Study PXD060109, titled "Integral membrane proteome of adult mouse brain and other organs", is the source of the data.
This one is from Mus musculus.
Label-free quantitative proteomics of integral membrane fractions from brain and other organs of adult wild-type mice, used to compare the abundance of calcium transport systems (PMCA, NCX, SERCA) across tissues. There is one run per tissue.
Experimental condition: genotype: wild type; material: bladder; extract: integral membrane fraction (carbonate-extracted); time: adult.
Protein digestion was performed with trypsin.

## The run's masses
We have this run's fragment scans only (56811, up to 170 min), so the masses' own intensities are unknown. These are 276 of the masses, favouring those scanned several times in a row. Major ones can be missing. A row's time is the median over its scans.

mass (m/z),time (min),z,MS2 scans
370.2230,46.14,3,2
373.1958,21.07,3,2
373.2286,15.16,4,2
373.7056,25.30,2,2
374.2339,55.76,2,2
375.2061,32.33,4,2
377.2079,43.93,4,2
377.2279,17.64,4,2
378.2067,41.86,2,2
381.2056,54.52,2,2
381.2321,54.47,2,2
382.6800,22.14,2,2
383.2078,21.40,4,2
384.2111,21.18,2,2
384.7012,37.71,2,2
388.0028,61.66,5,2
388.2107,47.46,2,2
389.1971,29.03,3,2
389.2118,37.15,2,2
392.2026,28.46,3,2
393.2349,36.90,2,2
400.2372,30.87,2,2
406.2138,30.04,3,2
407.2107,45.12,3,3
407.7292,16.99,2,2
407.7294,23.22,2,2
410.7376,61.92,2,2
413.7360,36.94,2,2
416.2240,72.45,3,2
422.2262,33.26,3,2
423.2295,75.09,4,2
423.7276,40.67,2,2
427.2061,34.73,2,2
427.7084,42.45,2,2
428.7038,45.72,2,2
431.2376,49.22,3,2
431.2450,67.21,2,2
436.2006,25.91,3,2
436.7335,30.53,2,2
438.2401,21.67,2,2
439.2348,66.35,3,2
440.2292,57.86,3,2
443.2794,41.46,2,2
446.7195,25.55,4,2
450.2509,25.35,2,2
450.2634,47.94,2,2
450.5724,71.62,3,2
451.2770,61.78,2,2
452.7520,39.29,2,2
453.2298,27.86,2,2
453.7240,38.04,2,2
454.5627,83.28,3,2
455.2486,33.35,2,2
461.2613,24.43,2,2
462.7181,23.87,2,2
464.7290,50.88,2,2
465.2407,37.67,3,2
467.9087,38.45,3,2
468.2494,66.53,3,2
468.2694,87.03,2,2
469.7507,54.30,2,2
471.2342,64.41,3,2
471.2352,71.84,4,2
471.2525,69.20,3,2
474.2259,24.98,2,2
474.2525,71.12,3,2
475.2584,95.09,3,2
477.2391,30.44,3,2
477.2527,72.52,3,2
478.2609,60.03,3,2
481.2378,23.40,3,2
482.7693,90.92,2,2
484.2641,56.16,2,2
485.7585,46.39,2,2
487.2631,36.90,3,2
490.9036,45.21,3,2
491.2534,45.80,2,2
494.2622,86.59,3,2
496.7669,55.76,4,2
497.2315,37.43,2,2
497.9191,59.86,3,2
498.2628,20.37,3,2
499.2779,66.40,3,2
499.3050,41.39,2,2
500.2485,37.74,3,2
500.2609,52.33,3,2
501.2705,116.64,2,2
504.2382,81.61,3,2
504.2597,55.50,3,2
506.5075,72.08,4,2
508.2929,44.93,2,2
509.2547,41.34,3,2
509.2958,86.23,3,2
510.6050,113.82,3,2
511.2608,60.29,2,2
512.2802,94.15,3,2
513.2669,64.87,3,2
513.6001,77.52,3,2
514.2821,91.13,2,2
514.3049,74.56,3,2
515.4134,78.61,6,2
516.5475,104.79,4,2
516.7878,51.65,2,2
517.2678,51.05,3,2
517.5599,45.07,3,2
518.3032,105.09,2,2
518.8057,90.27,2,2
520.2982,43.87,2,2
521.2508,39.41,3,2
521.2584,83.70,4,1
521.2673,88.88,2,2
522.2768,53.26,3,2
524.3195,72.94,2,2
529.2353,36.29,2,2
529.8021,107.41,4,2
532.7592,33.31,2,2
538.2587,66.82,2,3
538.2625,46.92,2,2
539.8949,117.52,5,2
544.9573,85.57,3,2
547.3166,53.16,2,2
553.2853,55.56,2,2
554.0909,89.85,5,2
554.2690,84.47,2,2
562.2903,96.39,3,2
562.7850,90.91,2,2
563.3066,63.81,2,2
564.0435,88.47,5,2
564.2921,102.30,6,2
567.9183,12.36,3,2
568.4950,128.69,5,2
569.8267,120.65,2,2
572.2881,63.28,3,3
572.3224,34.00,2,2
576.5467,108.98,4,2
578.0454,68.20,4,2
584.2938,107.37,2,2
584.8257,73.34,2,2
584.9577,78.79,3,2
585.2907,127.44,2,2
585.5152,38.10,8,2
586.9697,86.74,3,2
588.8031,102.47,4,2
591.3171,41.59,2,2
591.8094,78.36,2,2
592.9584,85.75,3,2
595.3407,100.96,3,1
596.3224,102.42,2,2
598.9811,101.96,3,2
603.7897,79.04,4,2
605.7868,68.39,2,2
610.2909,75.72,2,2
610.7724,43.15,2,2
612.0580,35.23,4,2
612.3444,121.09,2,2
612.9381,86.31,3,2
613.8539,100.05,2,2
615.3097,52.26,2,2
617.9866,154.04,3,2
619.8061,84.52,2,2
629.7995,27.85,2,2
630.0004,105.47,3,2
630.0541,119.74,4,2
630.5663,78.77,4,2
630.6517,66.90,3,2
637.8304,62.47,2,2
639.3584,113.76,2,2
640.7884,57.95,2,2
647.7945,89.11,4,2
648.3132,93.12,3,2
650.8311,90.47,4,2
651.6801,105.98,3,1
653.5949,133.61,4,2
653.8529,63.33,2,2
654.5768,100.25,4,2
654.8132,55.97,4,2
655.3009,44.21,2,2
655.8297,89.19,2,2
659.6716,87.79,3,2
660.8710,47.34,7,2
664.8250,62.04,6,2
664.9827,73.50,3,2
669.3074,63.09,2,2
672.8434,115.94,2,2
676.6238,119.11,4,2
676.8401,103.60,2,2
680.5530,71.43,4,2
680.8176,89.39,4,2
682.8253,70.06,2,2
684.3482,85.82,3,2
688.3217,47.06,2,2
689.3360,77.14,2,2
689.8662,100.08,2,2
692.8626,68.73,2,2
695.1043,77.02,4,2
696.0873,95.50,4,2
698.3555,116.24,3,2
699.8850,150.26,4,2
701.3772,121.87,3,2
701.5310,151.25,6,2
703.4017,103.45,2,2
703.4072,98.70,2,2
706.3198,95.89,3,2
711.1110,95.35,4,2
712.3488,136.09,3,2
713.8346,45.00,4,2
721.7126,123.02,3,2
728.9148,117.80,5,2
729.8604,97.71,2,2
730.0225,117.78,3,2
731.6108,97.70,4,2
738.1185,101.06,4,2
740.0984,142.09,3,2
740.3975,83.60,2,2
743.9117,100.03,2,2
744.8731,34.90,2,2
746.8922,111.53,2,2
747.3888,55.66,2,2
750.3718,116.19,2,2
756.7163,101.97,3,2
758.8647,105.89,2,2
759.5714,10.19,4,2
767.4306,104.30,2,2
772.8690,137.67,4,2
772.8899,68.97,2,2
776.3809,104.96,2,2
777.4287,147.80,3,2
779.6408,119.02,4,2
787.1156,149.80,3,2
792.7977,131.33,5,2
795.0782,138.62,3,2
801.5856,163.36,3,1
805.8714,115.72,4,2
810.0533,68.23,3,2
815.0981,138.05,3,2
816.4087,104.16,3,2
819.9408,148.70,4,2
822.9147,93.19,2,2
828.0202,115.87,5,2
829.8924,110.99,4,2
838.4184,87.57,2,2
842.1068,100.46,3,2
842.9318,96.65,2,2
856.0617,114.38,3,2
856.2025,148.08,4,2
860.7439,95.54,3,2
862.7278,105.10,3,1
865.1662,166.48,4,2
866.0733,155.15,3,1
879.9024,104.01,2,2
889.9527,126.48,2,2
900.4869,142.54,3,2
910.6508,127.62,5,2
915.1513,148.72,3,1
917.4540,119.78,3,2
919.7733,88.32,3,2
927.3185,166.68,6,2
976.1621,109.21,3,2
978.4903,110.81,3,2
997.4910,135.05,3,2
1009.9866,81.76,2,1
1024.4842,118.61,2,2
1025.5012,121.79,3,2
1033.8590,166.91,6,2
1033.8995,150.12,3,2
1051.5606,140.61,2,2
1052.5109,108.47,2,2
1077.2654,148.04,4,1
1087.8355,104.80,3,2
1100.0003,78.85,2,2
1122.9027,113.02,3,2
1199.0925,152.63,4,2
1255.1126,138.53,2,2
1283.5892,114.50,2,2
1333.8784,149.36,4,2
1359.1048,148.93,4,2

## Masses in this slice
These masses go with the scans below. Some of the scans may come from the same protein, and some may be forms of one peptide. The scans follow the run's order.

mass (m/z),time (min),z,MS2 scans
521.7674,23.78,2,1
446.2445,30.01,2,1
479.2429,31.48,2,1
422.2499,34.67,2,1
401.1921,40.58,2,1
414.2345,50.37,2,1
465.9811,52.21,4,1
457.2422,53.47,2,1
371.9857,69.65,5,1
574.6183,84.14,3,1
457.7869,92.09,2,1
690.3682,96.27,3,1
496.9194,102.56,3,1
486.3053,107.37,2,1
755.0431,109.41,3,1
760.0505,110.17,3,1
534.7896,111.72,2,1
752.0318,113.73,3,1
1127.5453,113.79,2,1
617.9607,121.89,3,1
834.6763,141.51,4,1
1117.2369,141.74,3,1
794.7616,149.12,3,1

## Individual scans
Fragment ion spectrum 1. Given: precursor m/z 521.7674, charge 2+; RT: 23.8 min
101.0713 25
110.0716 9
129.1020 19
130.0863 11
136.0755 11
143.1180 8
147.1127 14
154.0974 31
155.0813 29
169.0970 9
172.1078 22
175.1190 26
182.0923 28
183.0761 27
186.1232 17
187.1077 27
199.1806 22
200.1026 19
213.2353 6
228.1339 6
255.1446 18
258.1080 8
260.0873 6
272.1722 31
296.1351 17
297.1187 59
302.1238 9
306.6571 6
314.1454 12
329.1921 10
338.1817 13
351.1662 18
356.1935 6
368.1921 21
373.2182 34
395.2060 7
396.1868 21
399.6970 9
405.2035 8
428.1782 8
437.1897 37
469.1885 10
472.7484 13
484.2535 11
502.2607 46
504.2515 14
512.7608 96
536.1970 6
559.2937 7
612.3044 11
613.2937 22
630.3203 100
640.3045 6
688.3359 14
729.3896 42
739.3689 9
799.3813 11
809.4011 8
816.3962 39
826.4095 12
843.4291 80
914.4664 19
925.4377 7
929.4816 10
Peak annotations: 175.1190 (y1); 272.1722 (y2); 373.2182 (y3); 502.2607 (y4); 630.3203 (y5); 729.3896 (y6); 843.4291 (y7); 914.4664 (y8); 200.1026 (b2); 314.1454 (b3); 255.1446 (y2-NH3); 356.1935 (y3-NH3); 484.2535 (y4-H2O); 612.3044 (y5-H2O); 613.2937 (y5-NH3); 306.6571 (y5-H2O++); 826.4095 (y7-NH3); 182.0923 (b2-H2O); 183.0761 (b2-NH3); 296.1351 (b3-H2O); 297.1187 (b3-NH3); 395.2060 (b4-H2O); 396.1868 (b4-NH3); 101.0713 (a1); 172.1078 (a2); 512.7608 (precursor-H2O++); 228.1339 (internal VQ); 258.1080 (internal QE)
Putative peptide: QANVQETPR
Assignment confidence: high
Another precursor seems to contribute: IIQEQQQR, 2+, precursor 521.79. Ions: 559.2937 (y4); 688.3359 (y5); 816.3962 (y6); 929.4816 (y7)

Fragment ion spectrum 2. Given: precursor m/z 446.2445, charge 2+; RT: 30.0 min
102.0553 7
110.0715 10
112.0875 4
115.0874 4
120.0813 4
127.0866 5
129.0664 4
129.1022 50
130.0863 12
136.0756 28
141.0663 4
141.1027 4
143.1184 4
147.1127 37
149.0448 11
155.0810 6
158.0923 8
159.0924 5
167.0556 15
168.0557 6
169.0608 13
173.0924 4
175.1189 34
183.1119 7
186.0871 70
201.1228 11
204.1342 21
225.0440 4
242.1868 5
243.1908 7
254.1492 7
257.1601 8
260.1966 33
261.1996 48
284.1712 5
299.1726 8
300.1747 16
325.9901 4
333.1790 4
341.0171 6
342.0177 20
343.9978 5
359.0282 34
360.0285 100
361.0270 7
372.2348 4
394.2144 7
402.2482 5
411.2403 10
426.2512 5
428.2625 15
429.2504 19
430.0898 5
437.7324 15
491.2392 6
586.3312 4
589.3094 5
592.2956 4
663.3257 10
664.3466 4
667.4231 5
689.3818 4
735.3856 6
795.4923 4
Peak annotations: 175.1189 (y1); 664.3466 (y6); 735.3856 (y7); 586.3312 (b6); 158.0923 (y1-NH3); 437.7324 (precursor-NH3++); 112.0875 (imm R-NH3)
Putative peptide: RAASLSMR
Assignment confidence: fairly high

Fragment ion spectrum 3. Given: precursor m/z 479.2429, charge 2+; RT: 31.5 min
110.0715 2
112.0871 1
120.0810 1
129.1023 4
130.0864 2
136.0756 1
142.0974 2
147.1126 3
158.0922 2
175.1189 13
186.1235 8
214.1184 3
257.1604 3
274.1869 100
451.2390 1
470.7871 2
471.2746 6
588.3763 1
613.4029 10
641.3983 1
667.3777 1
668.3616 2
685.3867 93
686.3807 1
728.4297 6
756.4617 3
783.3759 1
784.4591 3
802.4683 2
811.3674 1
Peak annotations: nothing assigned
Putative peptide: no peptide assigned

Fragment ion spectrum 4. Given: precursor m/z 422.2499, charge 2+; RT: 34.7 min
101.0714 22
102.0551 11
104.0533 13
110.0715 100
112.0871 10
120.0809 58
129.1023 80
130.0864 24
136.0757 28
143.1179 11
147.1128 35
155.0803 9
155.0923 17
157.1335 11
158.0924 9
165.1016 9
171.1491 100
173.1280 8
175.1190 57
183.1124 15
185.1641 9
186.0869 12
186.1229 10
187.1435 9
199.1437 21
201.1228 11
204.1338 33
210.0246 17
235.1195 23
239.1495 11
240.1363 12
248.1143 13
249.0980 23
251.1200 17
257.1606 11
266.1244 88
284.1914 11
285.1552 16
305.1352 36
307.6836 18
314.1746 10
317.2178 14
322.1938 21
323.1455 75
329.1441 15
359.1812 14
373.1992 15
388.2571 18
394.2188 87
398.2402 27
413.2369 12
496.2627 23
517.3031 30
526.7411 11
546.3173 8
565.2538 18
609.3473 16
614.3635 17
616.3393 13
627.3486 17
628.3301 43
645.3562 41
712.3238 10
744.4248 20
Peak annotations: 147.1128 (y1); 204.1338 (y2); 317.2178 (y3); 388.2571 (y4); 517.3031 (y5); 645.3562 (y6); 744.4248 (y7); 199.1437 (b2); 129.1023 (y1-H2O); 130.0864 (y1-NH3); 186.1229 (y2-H2O); 627.3486 (y6-H2O); 628.3301 (y6-NH3); 314.1746 (y6-H2O++); 171.1491 (a2); 329.1441 (internal QEA); 101.0714 (imm Q); 102.0551 (imm E)
Putative peptide: VVQEALGK
Assignment confidence: high

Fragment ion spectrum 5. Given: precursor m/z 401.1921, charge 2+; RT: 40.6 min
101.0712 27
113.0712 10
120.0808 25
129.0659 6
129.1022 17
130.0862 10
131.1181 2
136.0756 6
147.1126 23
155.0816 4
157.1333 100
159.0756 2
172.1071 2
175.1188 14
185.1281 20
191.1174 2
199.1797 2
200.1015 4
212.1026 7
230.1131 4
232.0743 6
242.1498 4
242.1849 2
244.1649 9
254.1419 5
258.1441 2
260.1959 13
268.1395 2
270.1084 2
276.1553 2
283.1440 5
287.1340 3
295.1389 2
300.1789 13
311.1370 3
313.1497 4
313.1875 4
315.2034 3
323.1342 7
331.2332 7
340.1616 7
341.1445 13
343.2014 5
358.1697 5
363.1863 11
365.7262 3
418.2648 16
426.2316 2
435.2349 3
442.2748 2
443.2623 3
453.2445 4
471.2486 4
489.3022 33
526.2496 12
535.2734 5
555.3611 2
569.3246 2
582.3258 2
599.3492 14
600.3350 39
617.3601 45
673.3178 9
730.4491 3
Peak annotations: 147.1126 (y1); 276.1553 (y2); 363.1863 (y3); 526.2496 (y4); 673.3178 (y5); 129.0659 (b2); 129.1022 (y1-H2O); 130.0862 (y1-NH3); 258.1441 (y2-H2O); 101.0712 (a2); 120.0808 (imm F); 136.0756 (imm Y)
Putative peptide: GAFYSEK
Assignment confidence: high

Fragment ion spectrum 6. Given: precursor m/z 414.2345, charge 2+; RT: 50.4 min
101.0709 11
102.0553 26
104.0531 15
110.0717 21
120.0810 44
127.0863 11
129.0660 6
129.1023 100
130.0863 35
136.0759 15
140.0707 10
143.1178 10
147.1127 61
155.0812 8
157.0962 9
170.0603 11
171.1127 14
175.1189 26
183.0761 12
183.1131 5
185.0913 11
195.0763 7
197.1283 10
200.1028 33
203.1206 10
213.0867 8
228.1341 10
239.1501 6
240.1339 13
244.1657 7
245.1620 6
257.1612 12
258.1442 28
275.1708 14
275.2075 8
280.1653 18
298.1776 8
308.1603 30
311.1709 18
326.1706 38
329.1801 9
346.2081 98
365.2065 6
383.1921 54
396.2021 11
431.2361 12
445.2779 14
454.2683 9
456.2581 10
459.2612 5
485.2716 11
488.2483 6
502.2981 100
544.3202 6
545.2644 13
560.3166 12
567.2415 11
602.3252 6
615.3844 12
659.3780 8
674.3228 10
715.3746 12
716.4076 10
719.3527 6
Peak annotations: 147.1127 (y1); 275.1708 (y2); 346.2081 (y3); 445.2779 (y4); 502.2981 (y5); 615.3844 (y6); 213.0867 (b2); 326.1706 (b3); 383.1921 (b4); 129.1023 (y1-H2O); 130.0863 (y1-NH3); 257.1612 (y2-H2O); 258.1442 (y2-NH3); 329.1801 (y3-NH3); 485.2716 (y5-NH3); 195.0763 (b2-H2O); 308.1603 (b3-H2O); 185.0913 (a2); 298.1776 (a3); 143.1178 (internal LG-CO); 157.0962 (internal GV); 171.1127 (internal LG); 200.1028 (internal AQ); 228.1341 (internal GVA); 101.0709 (imm Q)
Putative peptide: [-17.0265]-QTLGVAQK
Assignment confidence: high

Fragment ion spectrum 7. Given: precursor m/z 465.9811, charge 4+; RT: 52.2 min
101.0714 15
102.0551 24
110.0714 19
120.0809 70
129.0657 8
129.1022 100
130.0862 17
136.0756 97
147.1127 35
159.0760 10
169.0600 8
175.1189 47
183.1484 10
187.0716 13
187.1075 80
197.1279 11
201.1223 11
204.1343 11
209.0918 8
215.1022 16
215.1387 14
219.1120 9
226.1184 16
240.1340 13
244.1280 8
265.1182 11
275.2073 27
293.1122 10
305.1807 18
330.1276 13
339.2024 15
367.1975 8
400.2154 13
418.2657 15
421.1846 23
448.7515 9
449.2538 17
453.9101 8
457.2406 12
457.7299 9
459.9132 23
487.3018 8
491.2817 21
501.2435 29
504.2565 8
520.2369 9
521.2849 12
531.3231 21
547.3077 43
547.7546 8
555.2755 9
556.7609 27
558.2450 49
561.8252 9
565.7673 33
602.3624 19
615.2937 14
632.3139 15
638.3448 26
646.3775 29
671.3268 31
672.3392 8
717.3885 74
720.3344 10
Peak annotations: 175.1189 (y1); 421.1846 (y3); 558.2450 (y4); 671.3268 (y5); 400.2154 (y6++); 457.7299 (y7++); 501.2435 (y8++); 565.7673 (y9++); 615.2937 (y10++); 504.2565 (b4); 632.3139 (b5); 556.7609 (y9-H2O++); 226.1184 (b2-NH3); 101.0714 (imm Q); 102.0551 (imm E); 110.0714 (imm H); 120.0809 (imm F)
Putative peptide: NKFNQVESDKLHMDR
Assignment confidence: high
Another precursor seems to contribute: EGVVEITGK, 2+, precursor 466.26. Ions: 147.1127 (y1); 187.0716 (b2); 204.1343 (y2); 305.1807 (y3); 418.2657 (y4); 547.3077 (y5); 646.3775 (y6)

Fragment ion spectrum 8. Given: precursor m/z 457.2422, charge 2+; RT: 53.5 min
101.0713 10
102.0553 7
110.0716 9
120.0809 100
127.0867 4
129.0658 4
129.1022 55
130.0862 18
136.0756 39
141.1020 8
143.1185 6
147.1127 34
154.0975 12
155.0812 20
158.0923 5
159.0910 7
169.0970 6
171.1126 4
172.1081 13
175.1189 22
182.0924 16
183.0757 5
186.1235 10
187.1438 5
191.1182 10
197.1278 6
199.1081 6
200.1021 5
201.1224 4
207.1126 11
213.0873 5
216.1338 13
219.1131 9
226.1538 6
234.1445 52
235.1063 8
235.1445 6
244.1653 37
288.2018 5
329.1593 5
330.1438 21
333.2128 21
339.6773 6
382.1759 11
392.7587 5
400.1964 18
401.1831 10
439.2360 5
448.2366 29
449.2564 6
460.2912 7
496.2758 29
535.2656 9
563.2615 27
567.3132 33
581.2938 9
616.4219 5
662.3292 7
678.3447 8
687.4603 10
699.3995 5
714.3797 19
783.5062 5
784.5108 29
Peak annotations: 147.1127 (y1); 234.1445 (y2); 333.2128 (y3); 496.2758 (y4); 567.3132 (y5); 714.3797 (y6); 200.1021 (b2); 129.1022 (y1-H2O); 130.0862 (y1-NH3); 216.1338 (y2-H2O); 182.0924 (b2-H2O); 183.0757 (b2-NH3); 329.1593 (b3-H2O); 330.1438 (b3-NH3); 400.1964 (b4-H2O); 401.1831 (b4-NH3); 563.2615 (b5-H2O); 662.3292 (b6-H2O); 101.0713 (a1); 172.1081 (a2); 448.2366 (precursor-H2O++); 191.1182 (internal AF-CO); 207.1126 (internal AY-CO); 219.1131 (internal AF); 235.1063 (internal AY); 382.1759 (internal FAY); 120.0809 (imm F); 136.0756 (imm Y)
Putative peptide: QAFAYVSK
Assignment confidence: high

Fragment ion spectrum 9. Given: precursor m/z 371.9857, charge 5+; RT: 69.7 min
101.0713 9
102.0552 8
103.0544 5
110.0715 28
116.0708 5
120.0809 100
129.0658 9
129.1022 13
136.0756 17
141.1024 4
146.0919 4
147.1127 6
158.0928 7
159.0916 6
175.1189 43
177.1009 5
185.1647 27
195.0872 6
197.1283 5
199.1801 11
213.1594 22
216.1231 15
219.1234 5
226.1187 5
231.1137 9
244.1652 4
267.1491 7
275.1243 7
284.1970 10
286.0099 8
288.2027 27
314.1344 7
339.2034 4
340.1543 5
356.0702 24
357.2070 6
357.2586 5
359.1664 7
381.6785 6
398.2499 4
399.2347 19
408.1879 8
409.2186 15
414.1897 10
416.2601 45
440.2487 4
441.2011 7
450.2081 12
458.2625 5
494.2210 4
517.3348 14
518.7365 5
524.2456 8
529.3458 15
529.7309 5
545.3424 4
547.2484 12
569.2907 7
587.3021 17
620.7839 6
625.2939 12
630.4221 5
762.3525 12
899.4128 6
Peak annotations: 175.1189 (y1); 409.2186 (y3); 524.2456 (y4); 625.2939 (y5); 762.3525 (y6); 381.6785 (y6++); 899.4128 (y7); 450.2081 (y7++); 518.7365 (y8++); 547.2484 (y9++); 620.7839 (y10++); 414.1897 (y10+++); 213.1594 (b2); 284.1970 (b3); 158.0928 (y1-NH3); 441.2011 (y7-H2O++); 185.1647 (a2); 129.0658 (internal AG); 195.0872 (internal GH); 275.1243 (internal HH); 101.0713 (imm Q); 110.0715 (imm H); 120.0809 (imm F)
Putative peptide: VIAGQFFGHHHTDSFR
Assignment confidence: high

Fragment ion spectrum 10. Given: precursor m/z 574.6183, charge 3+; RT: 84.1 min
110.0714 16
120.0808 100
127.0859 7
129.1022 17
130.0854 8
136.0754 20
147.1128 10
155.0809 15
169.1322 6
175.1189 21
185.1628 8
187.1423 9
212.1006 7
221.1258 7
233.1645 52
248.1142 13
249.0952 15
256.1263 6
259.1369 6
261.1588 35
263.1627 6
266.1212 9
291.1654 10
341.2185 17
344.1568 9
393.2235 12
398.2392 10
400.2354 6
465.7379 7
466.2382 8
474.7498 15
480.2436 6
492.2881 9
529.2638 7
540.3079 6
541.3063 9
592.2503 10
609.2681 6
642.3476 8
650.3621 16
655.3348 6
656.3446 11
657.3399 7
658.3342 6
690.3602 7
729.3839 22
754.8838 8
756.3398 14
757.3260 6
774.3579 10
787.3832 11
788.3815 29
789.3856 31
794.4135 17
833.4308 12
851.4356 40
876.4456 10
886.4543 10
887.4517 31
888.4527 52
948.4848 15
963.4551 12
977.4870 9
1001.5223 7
Peak annotations: 175.1189 (y1); 393.2235 (y3); 492.2881 (y4); 650.3621 (y6); 794.4135 (y8); 851.4356 (y9); 948.4848 (y10); 474.7498 (y10++); 266.1212 (b2); 774.3579 (b6); 833.4308 (y9-H2O); 465.7379 (y10-H2O++); 466.2382 (y10-NH3++); 788.3815 (y15-H2O++); 248.1142 (b2-H2O); 249.0952 (b2-NH3); 609.2681 (b5-H2O); 756.3398 (b6-H2O); 757.3260 (b6-NH3); 127.0859 (internal PG-CO); 155.0809 (internal PG); 212.1006 (internal PGG); 110.0714 (imm H); 120.0808 (imm F); 136.0754 (imm Y)
Putative peptide: QHPYTFPGGSGTVFAR
Assignment confidence: high

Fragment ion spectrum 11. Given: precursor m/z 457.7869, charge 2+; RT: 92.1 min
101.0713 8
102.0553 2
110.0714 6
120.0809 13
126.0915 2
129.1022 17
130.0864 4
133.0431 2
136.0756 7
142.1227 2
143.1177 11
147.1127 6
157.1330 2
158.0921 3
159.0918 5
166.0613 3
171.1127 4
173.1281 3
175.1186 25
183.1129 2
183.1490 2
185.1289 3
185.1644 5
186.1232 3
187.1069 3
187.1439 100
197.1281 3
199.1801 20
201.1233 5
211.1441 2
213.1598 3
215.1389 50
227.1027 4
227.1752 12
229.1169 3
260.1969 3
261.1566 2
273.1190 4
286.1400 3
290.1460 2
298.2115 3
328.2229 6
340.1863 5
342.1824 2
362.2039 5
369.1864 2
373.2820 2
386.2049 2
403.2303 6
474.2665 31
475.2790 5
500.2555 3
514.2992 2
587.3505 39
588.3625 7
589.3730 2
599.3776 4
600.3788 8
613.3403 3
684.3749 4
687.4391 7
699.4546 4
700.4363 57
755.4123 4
Peak annotations: 175.1186 (y1); 290.1460 (y2); 403.2303 (y3); 474.2665 (y4); 587.3505 (y5); 700.4363 (y6); 215.1389 (b2); 328.2229 (b3); 158.0921 (y1-NH3); 273.1190 (y2-NH3); 386.2049 (y3-NH3); 197.1281 (b2-H2O); 187.1439 (a2); 157.1330 (internal LA-CO); 185.1289 (internal LA); 199.1801 (internal LL-CO); 201.1233 (internal ID-CO); 227.1752 (internal LL); 229.1169 (internal ID); 298.2115 (internal LLA)
Putative peptide: TLLLAIDR
Assignment confidence: high

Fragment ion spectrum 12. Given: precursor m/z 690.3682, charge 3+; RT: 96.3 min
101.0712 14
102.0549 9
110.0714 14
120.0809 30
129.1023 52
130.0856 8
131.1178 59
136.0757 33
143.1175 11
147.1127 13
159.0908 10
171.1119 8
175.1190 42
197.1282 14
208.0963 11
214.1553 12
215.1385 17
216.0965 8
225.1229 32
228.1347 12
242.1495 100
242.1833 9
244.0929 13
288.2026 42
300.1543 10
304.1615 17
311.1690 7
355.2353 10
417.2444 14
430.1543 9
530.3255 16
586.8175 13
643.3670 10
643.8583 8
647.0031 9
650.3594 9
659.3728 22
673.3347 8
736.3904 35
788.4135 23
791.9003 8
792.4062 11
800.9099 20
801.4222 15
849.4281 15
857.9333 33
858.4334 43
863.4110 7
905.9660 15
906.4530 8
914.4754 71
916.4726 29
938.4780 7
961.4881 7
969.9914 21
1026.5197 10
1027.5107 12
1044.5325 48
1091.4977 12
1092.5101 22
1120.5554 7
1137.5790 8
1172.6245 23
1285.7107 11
Peak annotations: 175.1190 (y1); 304.1615 (y2); 417.2444 (y3); 530.3255 (y4); 659.3728 (y5); 788.4135 (y6); 916.4726 (y7); 1044.5325 (y8); 1172.6245 (y9); 586.8175 (y9++); 1285.7107 (y10); 736.3904 (y12++); 800.9099 (y13++); 857.9333 (y14++); 914.4754 (y15++); 242.1495 (b2); 355.2353 (b3); 1026.5197 (y8-H2O); 1027.5107 (y8-NH3); 791.9003 (y13-H2O++); 792.4062 (y13-NH3++); 849.4281 (y14-NH3++); 905.9660 (y15-NH3++); 969.9914 (y16-NH3++); 225.1229 (b2-NH3); 214.1553 (a2); 216.0965 (internal NE-CO); 228.1347 (internal LN); 244.0929 (internal NE); 300.1543 (internal GEL); 430.1543 (internal NEGE); 101.0712 (imm Q); 102.0549 (imm E); 858.4334 (y14++ iso1)
Putative peptide: LQLNEGELKQQEELIER
Assignment confidence: high

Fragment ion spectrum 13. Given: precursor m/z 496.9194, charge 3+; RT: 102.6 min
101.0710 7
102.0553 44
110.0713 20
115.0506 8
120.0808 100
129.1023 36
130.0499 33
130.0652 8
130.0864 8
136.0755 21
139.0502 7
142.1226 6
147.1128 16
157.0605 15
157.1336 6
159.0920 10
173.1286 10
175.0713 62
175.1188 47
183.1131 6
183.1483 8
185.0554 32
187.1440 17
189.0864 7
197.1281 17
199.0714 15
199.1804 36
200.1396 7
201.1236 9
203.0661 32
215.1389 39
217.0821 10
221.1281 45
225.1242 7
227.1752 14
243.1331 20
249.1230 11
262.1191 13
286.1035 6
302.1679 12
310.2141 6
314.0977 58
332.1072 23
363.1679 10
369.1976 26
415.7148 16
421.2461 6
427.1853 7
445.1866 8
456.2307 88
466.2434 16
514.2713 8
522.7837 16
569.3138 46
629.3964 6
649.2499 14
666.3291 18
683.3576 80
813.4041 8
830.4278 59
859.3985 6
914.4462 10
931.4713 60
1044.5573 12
Peak annotations: 175.1188 (y1); 369.1976 (y3); 456.2307 (y4); 569.3138 (y5); 683.3576 (y6); 830.4278 (y7); 415.7148 (y7++); 931.4713 (y8); 466.2434 (y8++); 1044.5573 (y9); 522.7837 (y9++); 203.0661 (b2); 332.1072 (b3); 445.1866 (b4); 666.3291 (y6-NH3); 813.4041 (y7-NH3); 914.4462 (y8-NH3); 514.2713 (y9-NH3++); 185.0554 (b2-H2O); 314.0977 (b3-H2O); 427.1853 (b4-H2O); 175.0713 (a2); 173.1286 (internal LS-CO); 183.1131 (internal LS-H2O); 187.1440 (internal LT-CO); 189.0864 (internal SE-CO); 197.1281 (internal LT-H2O); 199.0714 (internal SE-H2O); 199.1804 (internal LL-CO); 201.1236 (internal LS); 215.1389 (internal LT); 217.0821 (internal SE); 221.1281 (internal TF-CO); 225.1242 (internal EL-H2O); 227.1752 (internal LL); 243.1331 (internal EL); 249.1230 (internal TF); 262.1191 (internal FN); 363.1679 (internal TFN); 102.0553 (imm E); 110.0713 (imm H); 120.0808 (imm F)
Putative peptide: DSELLTFNLSGHR
Assignment confidence: high

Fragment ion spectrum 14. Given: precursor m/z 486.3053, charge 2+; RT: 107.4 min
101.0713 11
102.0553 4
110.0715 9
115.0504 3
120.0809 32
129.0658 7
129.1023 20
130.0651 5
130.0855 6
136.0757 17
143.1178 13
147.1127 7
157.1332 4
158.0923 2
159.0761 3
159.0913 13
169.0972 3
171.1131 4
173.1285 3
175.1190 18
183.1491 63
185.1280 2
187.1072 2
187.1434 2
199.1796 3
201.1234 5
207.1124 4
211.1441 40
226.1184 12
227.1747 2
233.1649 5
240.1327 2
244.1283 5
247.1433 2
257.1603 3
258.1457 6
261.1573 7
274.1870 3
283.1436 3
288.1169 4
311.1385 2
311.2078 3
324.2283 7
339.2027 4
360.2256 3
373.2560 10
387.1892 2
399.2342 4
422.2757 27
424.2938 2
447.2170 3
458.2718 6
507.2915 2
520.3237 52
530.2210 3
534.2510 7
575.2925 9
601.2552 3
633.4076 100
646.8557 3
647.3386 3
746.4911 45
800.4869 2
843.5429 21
Peak annotations: 175.1190 (y1); 274.1870 (y2); 373.2560 (y3); 520.3237 (y4); 633.4076 (y5); 746.4911 (y6); 843.5429 (y7); 422.2757 (y7++); 129.0658 (b2); 226.1184 (b3); 339.2027 (b4); 158.0923 (y1-NH3); 257.1603 (y2-NH3); 101.0713 (a2); 311.2078 (a4); 169.0972 (internal AP); 183.1491 (internal PL-CO); 199.1796 (internal LL-CO); 211.1441 (internal PL); 227.1747 (internal LL); 233.1649 (internal LF-CO); 247.1433 (internal FV); 261.1573 (internal LF); 324.2283 (internal PLL); 360.2256 (internal LFV); 120.0809 (imm F)
Putative peptide: GAPLLFVVR
Assignment confidence: high

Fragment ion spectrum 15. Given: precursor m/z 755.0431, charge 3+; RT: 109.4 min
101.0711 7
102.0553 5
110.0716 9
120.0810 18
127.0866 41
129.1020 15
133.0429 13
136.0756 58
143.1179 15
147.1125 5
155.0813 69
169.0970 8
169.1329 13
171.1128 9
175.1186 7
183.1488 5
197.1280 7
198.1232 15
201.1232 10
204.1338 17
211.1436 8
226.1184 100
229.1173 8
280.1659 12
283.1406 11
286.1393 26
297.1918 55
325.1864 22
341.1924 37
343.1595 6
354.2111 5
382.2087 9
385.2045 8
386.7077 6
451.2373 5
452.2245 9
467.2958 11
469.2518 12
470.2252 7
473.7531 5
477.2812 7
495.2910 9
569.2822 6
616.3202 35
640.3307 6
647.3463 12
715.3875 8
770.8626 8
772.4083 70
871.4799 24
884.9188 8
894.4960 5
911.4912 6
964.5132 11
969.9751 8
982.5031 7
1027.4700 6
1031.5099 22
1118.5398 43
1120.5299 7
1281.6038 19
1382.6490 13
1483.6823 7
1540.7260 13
Peak annotations: 147.1125 (y1); 204.1338 (y2); 341.1924 (y3); 469.2518 (y4); 616.3202 (y5); 715.3875 (y6); 772.4083 (y7); 386.7077 (y7++); 871.4799 (y8); 1031.5099 (y9); 1118.5398 (y10); 1281.6038 (y11); 1382.6490 (y12); 1540.7260 (y14); 770.8626 (y14++); 884.9188 (y16++); 969.9751 (y18++); 155.0813 (b2); 226.1184 (b3); 325.1864 (b4); 382.2087 (b5); 495.2910 (b6); 129.1020 (y1-H2O); 451.2373 (y4-H2O); 452.2245 (y4-NH3); 477.2812 (b6-H2O); 964.5132 (b11-H2O); 127.0866 (a2); 198.1232 (a3); 297.1918 (a4); 354.2111 (a5); 467.2958 (a6); 143.1179 (internal AV-CO); 169.0970 (internal PA); 171.1128 (internal AV); 201.1232 (internal ID-CO); 229.1173 (internal ID); 286.1393 (internal GID); 385.2045 (internal VGID); 101.0711 (imm Q); 110.0716 (imm H); 120.0810 (imm F); 133.0429 (imm C(cam)); 136.0756 (imm Y)
Putative peptide: GPAVGIDLGTTYSC[+57.0215]VGVFQHGK
Assignment confidence: high

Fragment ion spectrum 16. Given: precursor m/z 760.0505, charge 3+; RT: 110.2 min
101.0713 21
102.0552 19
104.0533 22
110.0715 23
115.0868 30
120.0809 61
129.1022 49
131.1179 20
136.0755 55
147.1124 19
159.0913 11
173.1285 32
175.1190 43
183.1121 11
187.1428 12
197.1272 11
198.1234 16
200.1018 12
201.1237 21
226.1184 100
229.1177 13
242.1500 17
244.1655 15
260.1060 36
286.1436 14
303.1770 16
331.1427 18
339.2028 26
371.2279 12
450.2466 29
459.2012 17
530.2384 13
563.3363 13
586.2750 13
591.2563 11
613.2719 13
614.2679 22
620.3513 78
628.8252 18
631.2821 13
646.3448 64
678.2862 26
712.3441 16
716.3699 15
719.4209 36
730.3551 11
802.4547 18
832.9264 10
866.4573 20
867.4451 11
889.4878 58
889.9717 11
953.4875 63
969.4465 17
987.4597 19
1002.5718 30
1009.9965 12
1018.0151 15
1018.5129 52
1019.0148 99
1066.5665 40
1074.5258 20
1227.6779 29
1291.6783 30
Peak annotations: 175.1190 (y1); 303.1770 (y2); 450.2466 (y3); 563.3363 (y4); 620.3513 (y5); 719.4209 (y6); 866.4573 (y7); 953.4875 (y8); 1066.5665 (y9); 1291.6783 (y11); 646.3448 (y11++); 716.3699 (y20+++); 260.1060 (b2); 331.1427 (b3); 459.2012 (b4); 530.2384 (b5); 631.2821 (b6); 730.3551 (b7); 987.4597 (b10); 802.4547 (y7-CH4SO); 889.4878 (y8-CH4SO); 1002.5718 (y9-CH4SO); 1227.6779 (y11-CH4SO); 613.2719 (b6-H2O); 712.3441 (b7-H2O); 969.4465 (b10-H2O); 173.1285 (internal TV-CO); 183.1121 (internal TV-H2O); 198.1234 (internal PQ-CO); 200.1018 (internal QA); 201.1237 (internal TV); 226.1184 (internal PQ); 229.1177 (internal VE); 242.1500 (internal QL); 339.2028 (internal PQL); 101.0713 (imm Q); 102.0552 (imm E); 104.0533 (imm M); 120.0809 (imm F)
Putative peptide: MQAQATVEGAPQLSM[+15.9949]VGLFQR
Assignment confidence: high

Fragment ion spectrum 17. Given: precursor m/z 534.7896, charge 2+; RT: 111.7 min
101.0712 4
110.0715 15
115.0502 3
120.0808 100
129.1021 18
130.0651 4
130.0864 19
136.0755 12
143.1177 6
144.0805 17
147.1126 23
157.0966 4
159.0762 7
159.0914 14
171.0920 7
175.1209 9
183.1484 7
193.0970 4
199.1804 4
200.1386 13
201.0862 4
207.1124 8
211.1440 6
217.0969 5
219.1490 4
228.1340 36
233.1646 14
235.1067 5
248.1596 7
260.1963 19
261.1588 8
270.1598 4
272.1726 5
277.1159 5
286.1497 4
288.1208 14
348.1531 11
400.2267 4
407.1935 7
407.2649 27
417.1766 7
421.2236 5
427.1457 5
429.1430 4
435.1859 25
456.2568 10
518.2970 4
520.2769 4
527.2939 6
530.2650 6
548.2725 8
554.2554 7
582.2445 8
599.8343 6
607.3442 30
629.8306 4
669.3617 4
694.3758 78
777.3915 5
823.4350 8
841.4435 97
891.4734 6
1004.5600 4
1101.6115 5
Peak annotations: 147.1126 (y1); 260.1963 (y2); 407.2649 (y3); 607.3442 (y5); 694.3758 (y6); 841.4435 (y7); 421.2236 (y7++); 115.0502 (b2); 228.1340 (b3); 129.1021 (y1-H2O); 130.0864 (y1-NH3); 518.2970 (y4-H2O); 823.4350 (y7-H2O); 200.1386 (a3); 159.0762 (internal SA); 201.0862 (internal AE); 207.1124 (internal FS-CO); 217.0969 (internal FS-H2O); 233.1646 (internal IF-CO); 235.1067 (internal FS); 261.1588 (internal IF); 277.1159 (internal EF); 288.1208 (internal SAE); 348.1531 (internal AEF); 435.1859 (internal FSAE); 120.0808 (imm F)
Putative peptide: GGIFSAEFLK
Assignment confidence: high

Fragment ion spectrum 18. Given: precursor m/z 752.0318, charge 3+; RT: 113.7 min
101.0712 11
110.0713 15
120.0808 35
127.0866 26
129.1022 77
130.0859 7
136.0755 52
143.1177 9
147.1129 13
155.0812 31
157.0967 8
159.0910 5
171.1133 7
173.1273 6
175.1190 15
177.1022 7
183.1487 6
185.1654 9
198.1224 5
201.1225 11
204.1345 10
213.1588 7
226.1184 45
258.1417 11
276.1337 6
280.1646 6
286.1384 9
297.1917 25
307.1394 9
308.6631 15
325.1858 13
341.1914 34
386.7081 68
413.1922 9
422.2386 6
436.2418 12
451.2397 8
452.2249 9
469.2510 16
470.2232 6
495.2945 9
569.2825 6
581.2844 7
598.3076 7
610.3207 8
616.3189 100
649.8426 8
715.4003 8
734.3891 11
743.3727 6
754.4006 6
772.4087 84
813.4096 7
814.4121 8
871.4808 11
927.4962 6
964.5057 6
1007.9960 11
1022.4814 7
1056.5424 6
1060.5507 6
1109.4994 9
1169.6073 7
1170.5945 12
Relative to scan 15, this peptide measures about 9.03 Da lighter. Shared peaks include scan 15's y1, y2, y3, y4, y5, y7, y7++ and y8. Moved by the same mass: that scan's y9 to 1022.4814, y10 to 1109.4994.
Peak annotations: 147.1129 (y1); 204.1345 (y2); 341.1914 (y3); 469.2510 (y4); 616.3189 (y5); 308.6631 (y5++); 772.4087 (y7); 386.7081 (y7++); 871.4808 (y8); 436.2418 (y8++); 1022.4814 (y9); 1109.4994 (y10); 155.0812 (b2); 226.1184 (b3); 325.1858 (b4); 495.2945 (b6); 610.3207 (b7); 129.1022 (y1-H2O); 130.0859 (y1-NH3); 451.2397 (y4-H2O); 452.2249 (y4-NH3); 964.5057 (b11-H2O); 127.0866 (a2); 198.1224 (a3); 297.1917 (a4); 143.1177 (internal AV-CO); 157.0967 (internal VG); 171.1133 (internal AV); 276.1337 (internal FQ); 286.1384 (internal GID); 413.1922 (internal FQH); 101.0712 (imm Q); 110.0713 (imm H); 120.0808 (imm F); 136.0755 (imm Y)
Putative peptide: GPAVGIDLGTTYSC[+47.9847]VGVFQHGK
Assignment confidence: fairly high

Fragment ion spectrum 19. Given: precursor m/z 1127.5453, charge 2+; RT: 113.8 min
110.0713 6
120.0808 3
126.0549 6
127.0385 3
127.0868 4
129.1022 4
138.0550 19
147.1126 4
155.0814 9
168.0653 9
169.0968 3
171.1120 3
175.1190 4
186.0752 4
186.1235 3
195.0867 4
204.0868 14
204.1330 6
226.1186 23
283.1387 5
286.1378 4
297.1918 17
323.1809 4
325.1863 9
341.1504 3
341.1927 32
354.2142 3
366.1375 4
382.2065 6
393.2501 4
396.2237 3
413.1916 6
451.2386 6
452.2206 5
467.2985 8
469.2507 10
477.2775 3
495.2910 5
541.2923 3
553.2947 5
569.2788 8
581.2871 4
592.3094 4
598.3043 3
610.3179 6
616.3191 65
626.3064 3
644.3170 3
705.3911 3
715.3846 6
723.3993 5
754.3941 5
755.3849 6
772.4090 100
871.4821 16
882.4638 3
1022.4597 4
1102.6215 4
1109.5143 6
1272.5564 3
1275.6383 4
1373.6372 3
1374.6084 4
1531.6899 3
The same neutral mass as scan 18, at another charge and at about the same time. Recurring here: scan 18's y2, y3, y4, y5, y7, y8, y9 and y10.
Peak annotations: 147.1126 (y1); 204.1330 (y2); 341.1927 (y3); 469.2507 (y4); 616.3191 (y5); 715.3846 (y6); 772.4090 (y7); 871.4821 (y8); 1022.4597 (y9); 1109.5143 (y10); 1272.5564 (y11); 1531.6899 (y14); 155.0814 (b2); 226.1186 (b3); 325.1863 (b4); 382.2065 (b5); 495.2910 (b6); 610.3179 (b7); 723.3993 (b8); 129.1022 (y1-H2O); 186.1235 (y2-H2O); 323.1809 (y3-H2O); 451.2386 (y4-H2O); 452.2206 (y4-NH3); 755.3849 (y7-NH3); 477.2775 (b6-H2O); 592.3094 (b7-H2O); 705.3911 (b8-H2O); 127.0868 (a2); 297.1918 (a4); 354.2142 (a5); 467.2985 (a6); 169.0968 (internal PA); 171.1120 (internal AV); 195.0867 (internal HG); 286.1378 (internal GID); 413.1916 (internal FQH); 553.2947 (internal PAVGID); 110.0713 (imm H); 120.0808 (imm F)
Putative peptide: GPAVGIDLGTTYSC[+47.9847]VGVFQHGK
Assignment confidence: fairly high

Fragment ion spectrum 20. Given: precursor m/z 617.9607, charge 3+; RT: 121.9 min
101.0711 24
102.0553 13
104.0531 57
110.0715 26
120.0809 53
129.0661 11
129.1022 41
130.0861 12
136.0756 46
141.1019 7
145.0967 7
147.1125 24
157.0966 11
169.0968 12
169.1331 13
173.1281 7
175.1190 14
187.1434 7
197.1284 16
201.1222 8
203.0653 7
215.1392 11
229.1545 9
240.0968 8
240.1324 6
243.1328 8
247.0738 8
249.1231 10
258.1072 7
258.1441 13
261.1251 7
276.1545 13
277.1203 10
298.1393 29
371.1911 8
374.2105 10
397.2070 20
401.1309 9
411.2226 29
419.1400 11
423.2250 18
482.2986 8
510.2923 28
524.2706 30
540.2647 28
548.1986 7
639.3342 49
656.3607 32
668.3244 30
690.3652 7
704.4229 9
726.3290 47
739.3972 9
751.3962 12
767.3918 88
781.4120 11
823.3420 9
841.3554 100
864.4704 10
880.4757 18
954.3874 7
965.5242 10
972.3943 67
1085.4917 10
Peak annotations: 147.1125 (y1); 276.1545 (y2); 423.2250 (y3); 524.2706 (y4); 726.3290 (y6); 841.3554 (y7); 972.3943 (y8); 197.1284 (b2); 397.2070 (b4); 510.2923 (b5); 639.3342 (b6); 767.3918 (b7); 880.4757 (b8); 129.1022 (y1-H2O); 130.0861 (y1-NH3); 258.1441 (y2-H2O); 823.3420 (y7-H2O); 954.3874 (y8-H2O); 169.1331 (a2); 482.2986 (a5); 739.3972 (a7); 141.1019 (internal PA-CO); 169.0968 (internal PA); 203.0653 (internal DS); 215.1392 (internal EL-CO); 240.0968 (internal EQ-H2O); 243.1328 (internal EL); 247.0738 (internal MD); 249.1231 (internal TF); 258.1072 (internal EQ); 277.1203 (internal FE); 298.1393 (internal PAE); 371.1911 (internal LEQ); 411.2226 (internal PAEL); 419.1400 (internal DSDT); 540.2647 (internal PAELE); 668.3244 (internal PAELEQ); 101.0711 (imm Q); 102.0553 (imm E); 104.0531 (imm M); 120.0809 (imm F)
Putative peptide: VPAELEQIMDSDTFEK
Assignment confidence: high

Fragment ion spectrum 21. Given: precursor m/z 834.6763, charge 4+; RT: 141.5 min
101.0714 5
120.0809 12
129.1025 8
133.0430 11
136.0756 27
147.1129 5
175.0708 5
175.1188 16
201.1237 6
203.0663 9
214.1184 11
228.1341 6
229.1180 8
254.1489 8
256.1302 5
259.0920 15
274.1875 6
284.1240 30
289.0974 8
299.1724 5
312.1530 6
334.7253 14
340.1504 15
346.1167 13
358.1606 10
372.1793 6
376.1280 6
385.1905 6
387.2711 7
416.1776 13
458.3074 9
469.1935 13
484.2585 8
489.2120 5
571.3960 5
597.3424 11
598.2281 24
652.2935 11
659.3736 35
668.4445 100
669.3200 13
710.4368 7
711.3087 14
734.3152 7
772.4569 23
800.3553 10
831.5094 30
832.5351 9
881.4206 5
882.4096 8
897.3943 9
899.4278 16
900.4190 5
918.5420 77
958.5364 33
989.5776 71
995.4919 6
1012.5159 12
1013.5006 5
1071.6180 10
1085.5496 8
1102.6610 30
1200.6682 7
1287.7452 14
Peak annotations: 175.1188 (y1); 274.1875 (y2); 387.2711 (y3); 458.3074 (y4); 571.3960 (y5); 668.4445 (y6); 334.7253 (y6++); 831.5094 (y7); 918.5420 (y8); 989.5776 (y9); 1102.6610 (y10); 1287.7452 (y12); 203.0663 (b2); 416.1776 (b4); 669.3200 (b7); 800.3553 (b8); 899.4278 (b9); 1012.5159 (b10); 284.1240 (b3-H2O); 652.2935 (b7-NH3); 881.4206 (b9-H2O); 882.4096 (b9-NH3); 995.4919 (b10-NH3); 175.0708 (a2); 201.1237 (internal LS); 214.1184 (internal VN); 254.1489 (internal PGV); 289.0974 (internal C[+57.0215]GA); 299.1724 (internal GQL); 346.1167 (internal C[+57.0215]GQ); 376.1280 (internal SC[+57.0215]GA); 385.1905 (internal PGVM); 484.2585 (internal PGVMV); 597.3424 (internal PGVMVL); 101.0714 (imm Q); 133.0430 (imm C(cam)); 136.0756 (imm Y)
Putative peptide: DSVNPGVMVLLSC[+57.0215]GALSSTC[+57.0215]GQLASYPLALVR
Assignment confidence: high

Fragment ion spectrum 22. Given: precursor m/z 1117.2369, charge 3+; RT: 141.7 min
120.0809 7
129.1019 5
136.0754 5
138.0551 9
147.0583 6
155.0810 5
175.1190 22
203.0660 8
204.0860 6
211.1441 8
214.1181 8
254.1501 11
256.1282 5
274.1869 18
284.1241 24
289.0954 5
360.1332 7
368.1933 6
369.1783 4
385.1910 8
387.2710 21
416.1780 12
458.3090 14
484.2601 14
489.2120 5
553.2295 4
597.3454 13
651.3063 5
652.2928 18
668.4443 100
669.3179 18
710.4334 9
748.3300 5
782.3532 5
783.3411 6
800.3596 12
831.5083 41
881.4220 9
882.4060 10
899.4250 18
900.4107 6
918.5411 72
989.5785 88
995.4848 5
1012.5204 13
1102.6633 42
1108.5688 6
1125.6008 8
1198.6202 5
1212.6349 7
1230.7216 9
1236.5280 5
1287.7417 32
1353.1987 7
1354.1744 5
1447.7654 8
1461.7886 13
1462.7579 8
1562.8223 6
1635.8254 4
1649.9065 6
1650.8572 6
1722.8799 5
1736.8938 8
Against scan 21, the neutral mass is about 14.01 Da heavier. Recurring here: scan 21's y3, y4, y6, y7, y8, y9, y10 and y12.
Peak annotations: 175.1190 (y1); 274.1869 (y2); 387.2710 (y3); 458.3090 (y4); 668.4443 (y6); 831.5083 (y7); 918.5411 (y8); 989.5785 (y9); 1102.6633 (y10); 1230.7216 (y11); 1287.7417 (y12); 1461.7886 (y13); 1562.8223 (y14); 1736.8938 (y16); 203.0660 (b2); 416.1780 (b4); 669.3179 (b7); 800.3596 (b8); 899.4250 (b9); 1012.5204 (b10); 1125.6008 (b11); 1212.6349 (b12); 284.1241 (b3-H2O); 553.2295 (b6-NH3); 651.3063 (b7-H2O); 652.2928 (b7-NH3); 782.3532 (b8-H2O); 783.3411 (b8-NH3); 881.4220 (b9-H2O); 882.4060 (b9-NH3); 995.4848 (b10-NH3); 1108.5688 (b11-NH3); 155.0810 (internal PG); 211.1441 (internal PL); 214.1181 (internal VN); 254.1501 (internal PGV); 289.0954 (internal C[+57.0215]GA); 360.1332 (internal C[+71.0371]GQ); 368.1933 (internal VNPG); 385.1910 (internal PGVM); 484.2601 (internal PGVMV); 597.3454 (internal PGVMVL); 136.0754 (imm Y)
Putative peptide: DSVNPGVMVLLSC[+57.0215]GALSSTC[+71.0371]GQLASYPLALVR
Assignment confidence: fairly high

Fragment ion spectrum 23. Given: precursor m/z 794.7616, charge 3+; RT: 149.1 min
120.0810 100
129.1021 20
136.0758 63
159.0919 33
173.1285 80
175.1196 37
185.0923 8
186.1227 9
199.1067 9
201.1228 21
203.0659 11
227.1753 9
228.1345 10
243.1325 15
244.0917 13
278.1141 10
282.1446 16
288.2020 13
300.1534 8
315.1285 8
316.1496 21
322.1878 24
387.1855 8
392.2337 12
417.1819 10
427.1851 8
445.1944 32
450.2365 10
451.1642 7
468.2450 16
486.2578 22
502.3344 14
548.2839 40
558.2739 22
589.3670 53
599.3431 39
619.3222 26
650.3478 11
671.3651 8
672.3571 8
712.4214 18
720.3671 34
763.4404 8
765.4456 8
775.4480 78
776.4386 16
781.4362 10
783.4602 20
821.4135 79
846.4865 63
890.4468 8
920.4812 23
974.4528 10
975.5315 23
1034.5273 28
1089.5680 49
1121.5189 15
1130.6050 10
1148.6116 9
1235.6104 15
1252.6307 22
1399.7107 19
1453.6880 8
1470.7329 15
Peak annotations: 175.1196 (y1); 288.2020 (y2); 502.3344 (y4); 589.3670 (y5); 775.4480 (y6); 846.4865 (y7); 975.5315 (y8); 1089.5680 (y9); 1252.6307 (y10); 1399.7107 (y11); 1470.7329 (y12); 201.1228 (b2); 1235.6104 (y10-NH3); 1453.6880 (y12-NH3); 1034.5273 (y18-NH3++); 781.4362 (b8-H2O); 173.1285 (a2); 199.1067 (internal PT); 227.1753 (internal II); 244.0917 (internal NE); 278.1141 (internal YN); 282.1446 (internal PTT-H2O); 300.1534 (internal PTT); 315.1285 (internal NEA); 387.1855 (internal PTTS); 486.2578 (internal PTTSV); 599.3431 (internal PTTSVI); 120.0810 (imm F); 136.0758 (imm Y); 159.0919 (imm W)
Putative peptide: SLPTTSVIIAFYNEAWSTLLR
Assignment confidence: high

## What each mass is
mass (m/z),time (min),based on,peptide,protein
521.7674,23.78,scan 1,QANVQETPR,Smpdl3b
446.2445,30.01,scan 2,RAASLSMR,Bnip3l
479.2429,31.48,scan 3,not assigned,-
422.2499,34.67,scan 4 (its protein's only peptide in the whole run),VVQEALGK,Slco2b1 (rests on one peptide)
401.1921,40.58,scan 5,GAFYSEK,Smpdl3b
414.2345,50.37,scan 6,[-17.0265]-QTLGVAQK,Slc25a24
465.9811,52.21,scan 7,NKFNQVESDKLHMDR,Galnt2
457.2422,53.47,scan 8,QAFAYVSK,Maip1
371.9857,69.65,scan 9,VIAGQFFGHHHTDSFR,Smpdl3b
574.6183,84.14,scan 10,QHPYTFPGGSGTVFAR,Galnt2
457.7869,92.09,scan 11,TLLLAIDR,Sidt2
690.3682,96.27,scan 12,LQLNEGELKQQEELIER,Galnt4
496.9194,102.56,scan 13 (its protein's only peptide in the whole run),DSELLTFNLSGHR,Nkain4 (rests on one peptide)
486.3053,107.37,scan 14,GAPLLFVVR,Sidt2
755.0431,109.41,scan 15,GPAVGIDLGTTYSC[+57.0215]VGVFQHGK,Hspa8
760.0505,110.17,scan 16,MQAQATVEGAPQLSM[+15.9949]VGLFQR,Slc25a24
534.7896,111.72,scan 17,GGIFSAEFLK,Bnip3l
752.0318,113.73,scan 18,GPAVGIDLGTTYSC[+47.9847]VGVFQHGK,Hspa8
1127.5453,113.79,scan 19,GPAVGIDLGTTYSC[+47.9847]VGVFQHGK,Hspa8
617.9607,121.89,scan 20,VPAELEQIMDSDTFEK,Zmpste24
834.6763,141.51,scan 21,DSVNPGVMVLLSC[+57.0215]GALSSTC[+57.0215]GQLASYPLALVR,Slc25a24
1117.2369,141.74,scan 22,DSVNPGVMVLLSC[+57.0215]GALSSTC[+71.0371]GQLASYPLALVR,Slc25a24
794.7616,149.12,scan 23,SLPTTSVIIAFYNEAWSTLLR,Galnt4

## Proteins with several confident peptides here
- Scans 1, 5 and 9: 3 peptides of Acid sphingomyelinase-like phosphodiesterase 3b (Smpdl3b, P58242). These scans cover residues 173-179, 269-284 and 346-354 of its 456 residues.
- Scans 2 and 17: 2 peptides of BCL2/adenovirus E1B 19 kDa protein-interacting protein 3-like (Bnip3l, Q9Z2F7). These scans cover residues 162-169 and 177-186 of its 218 residues.
- Scans 6, 16, 21 and 22: 3 peptides of Mitochondrial adenyl nucleotide antiporter SLC25A24 (Slc25a24, Q8BMD8). These scans cover residues 377-408, 411-431 and 468-475 of its 475 residues.
- Scans 7 and 10: 2 peptides of Polypeptide N-acetylgalactosaminyltransferase 2 (Galnt2, Q6PB93). These scans cover residues 101-115 and 363-378 of its 570 residues.
- Scans 11 and 14: 2 peptides of SID1 transmembrane family member 2 (Sidt2, Q8CIF6). These scans cover residues 77-85 and 326-333 of its 832 residues.
- Scans 12 and 23: 2 peptides of Polypeptide N-acetylgalactosaminyltransferase 4 (Galnt4, O08832). These scans cover residues 83-99 and 133-153 of its 578 residues.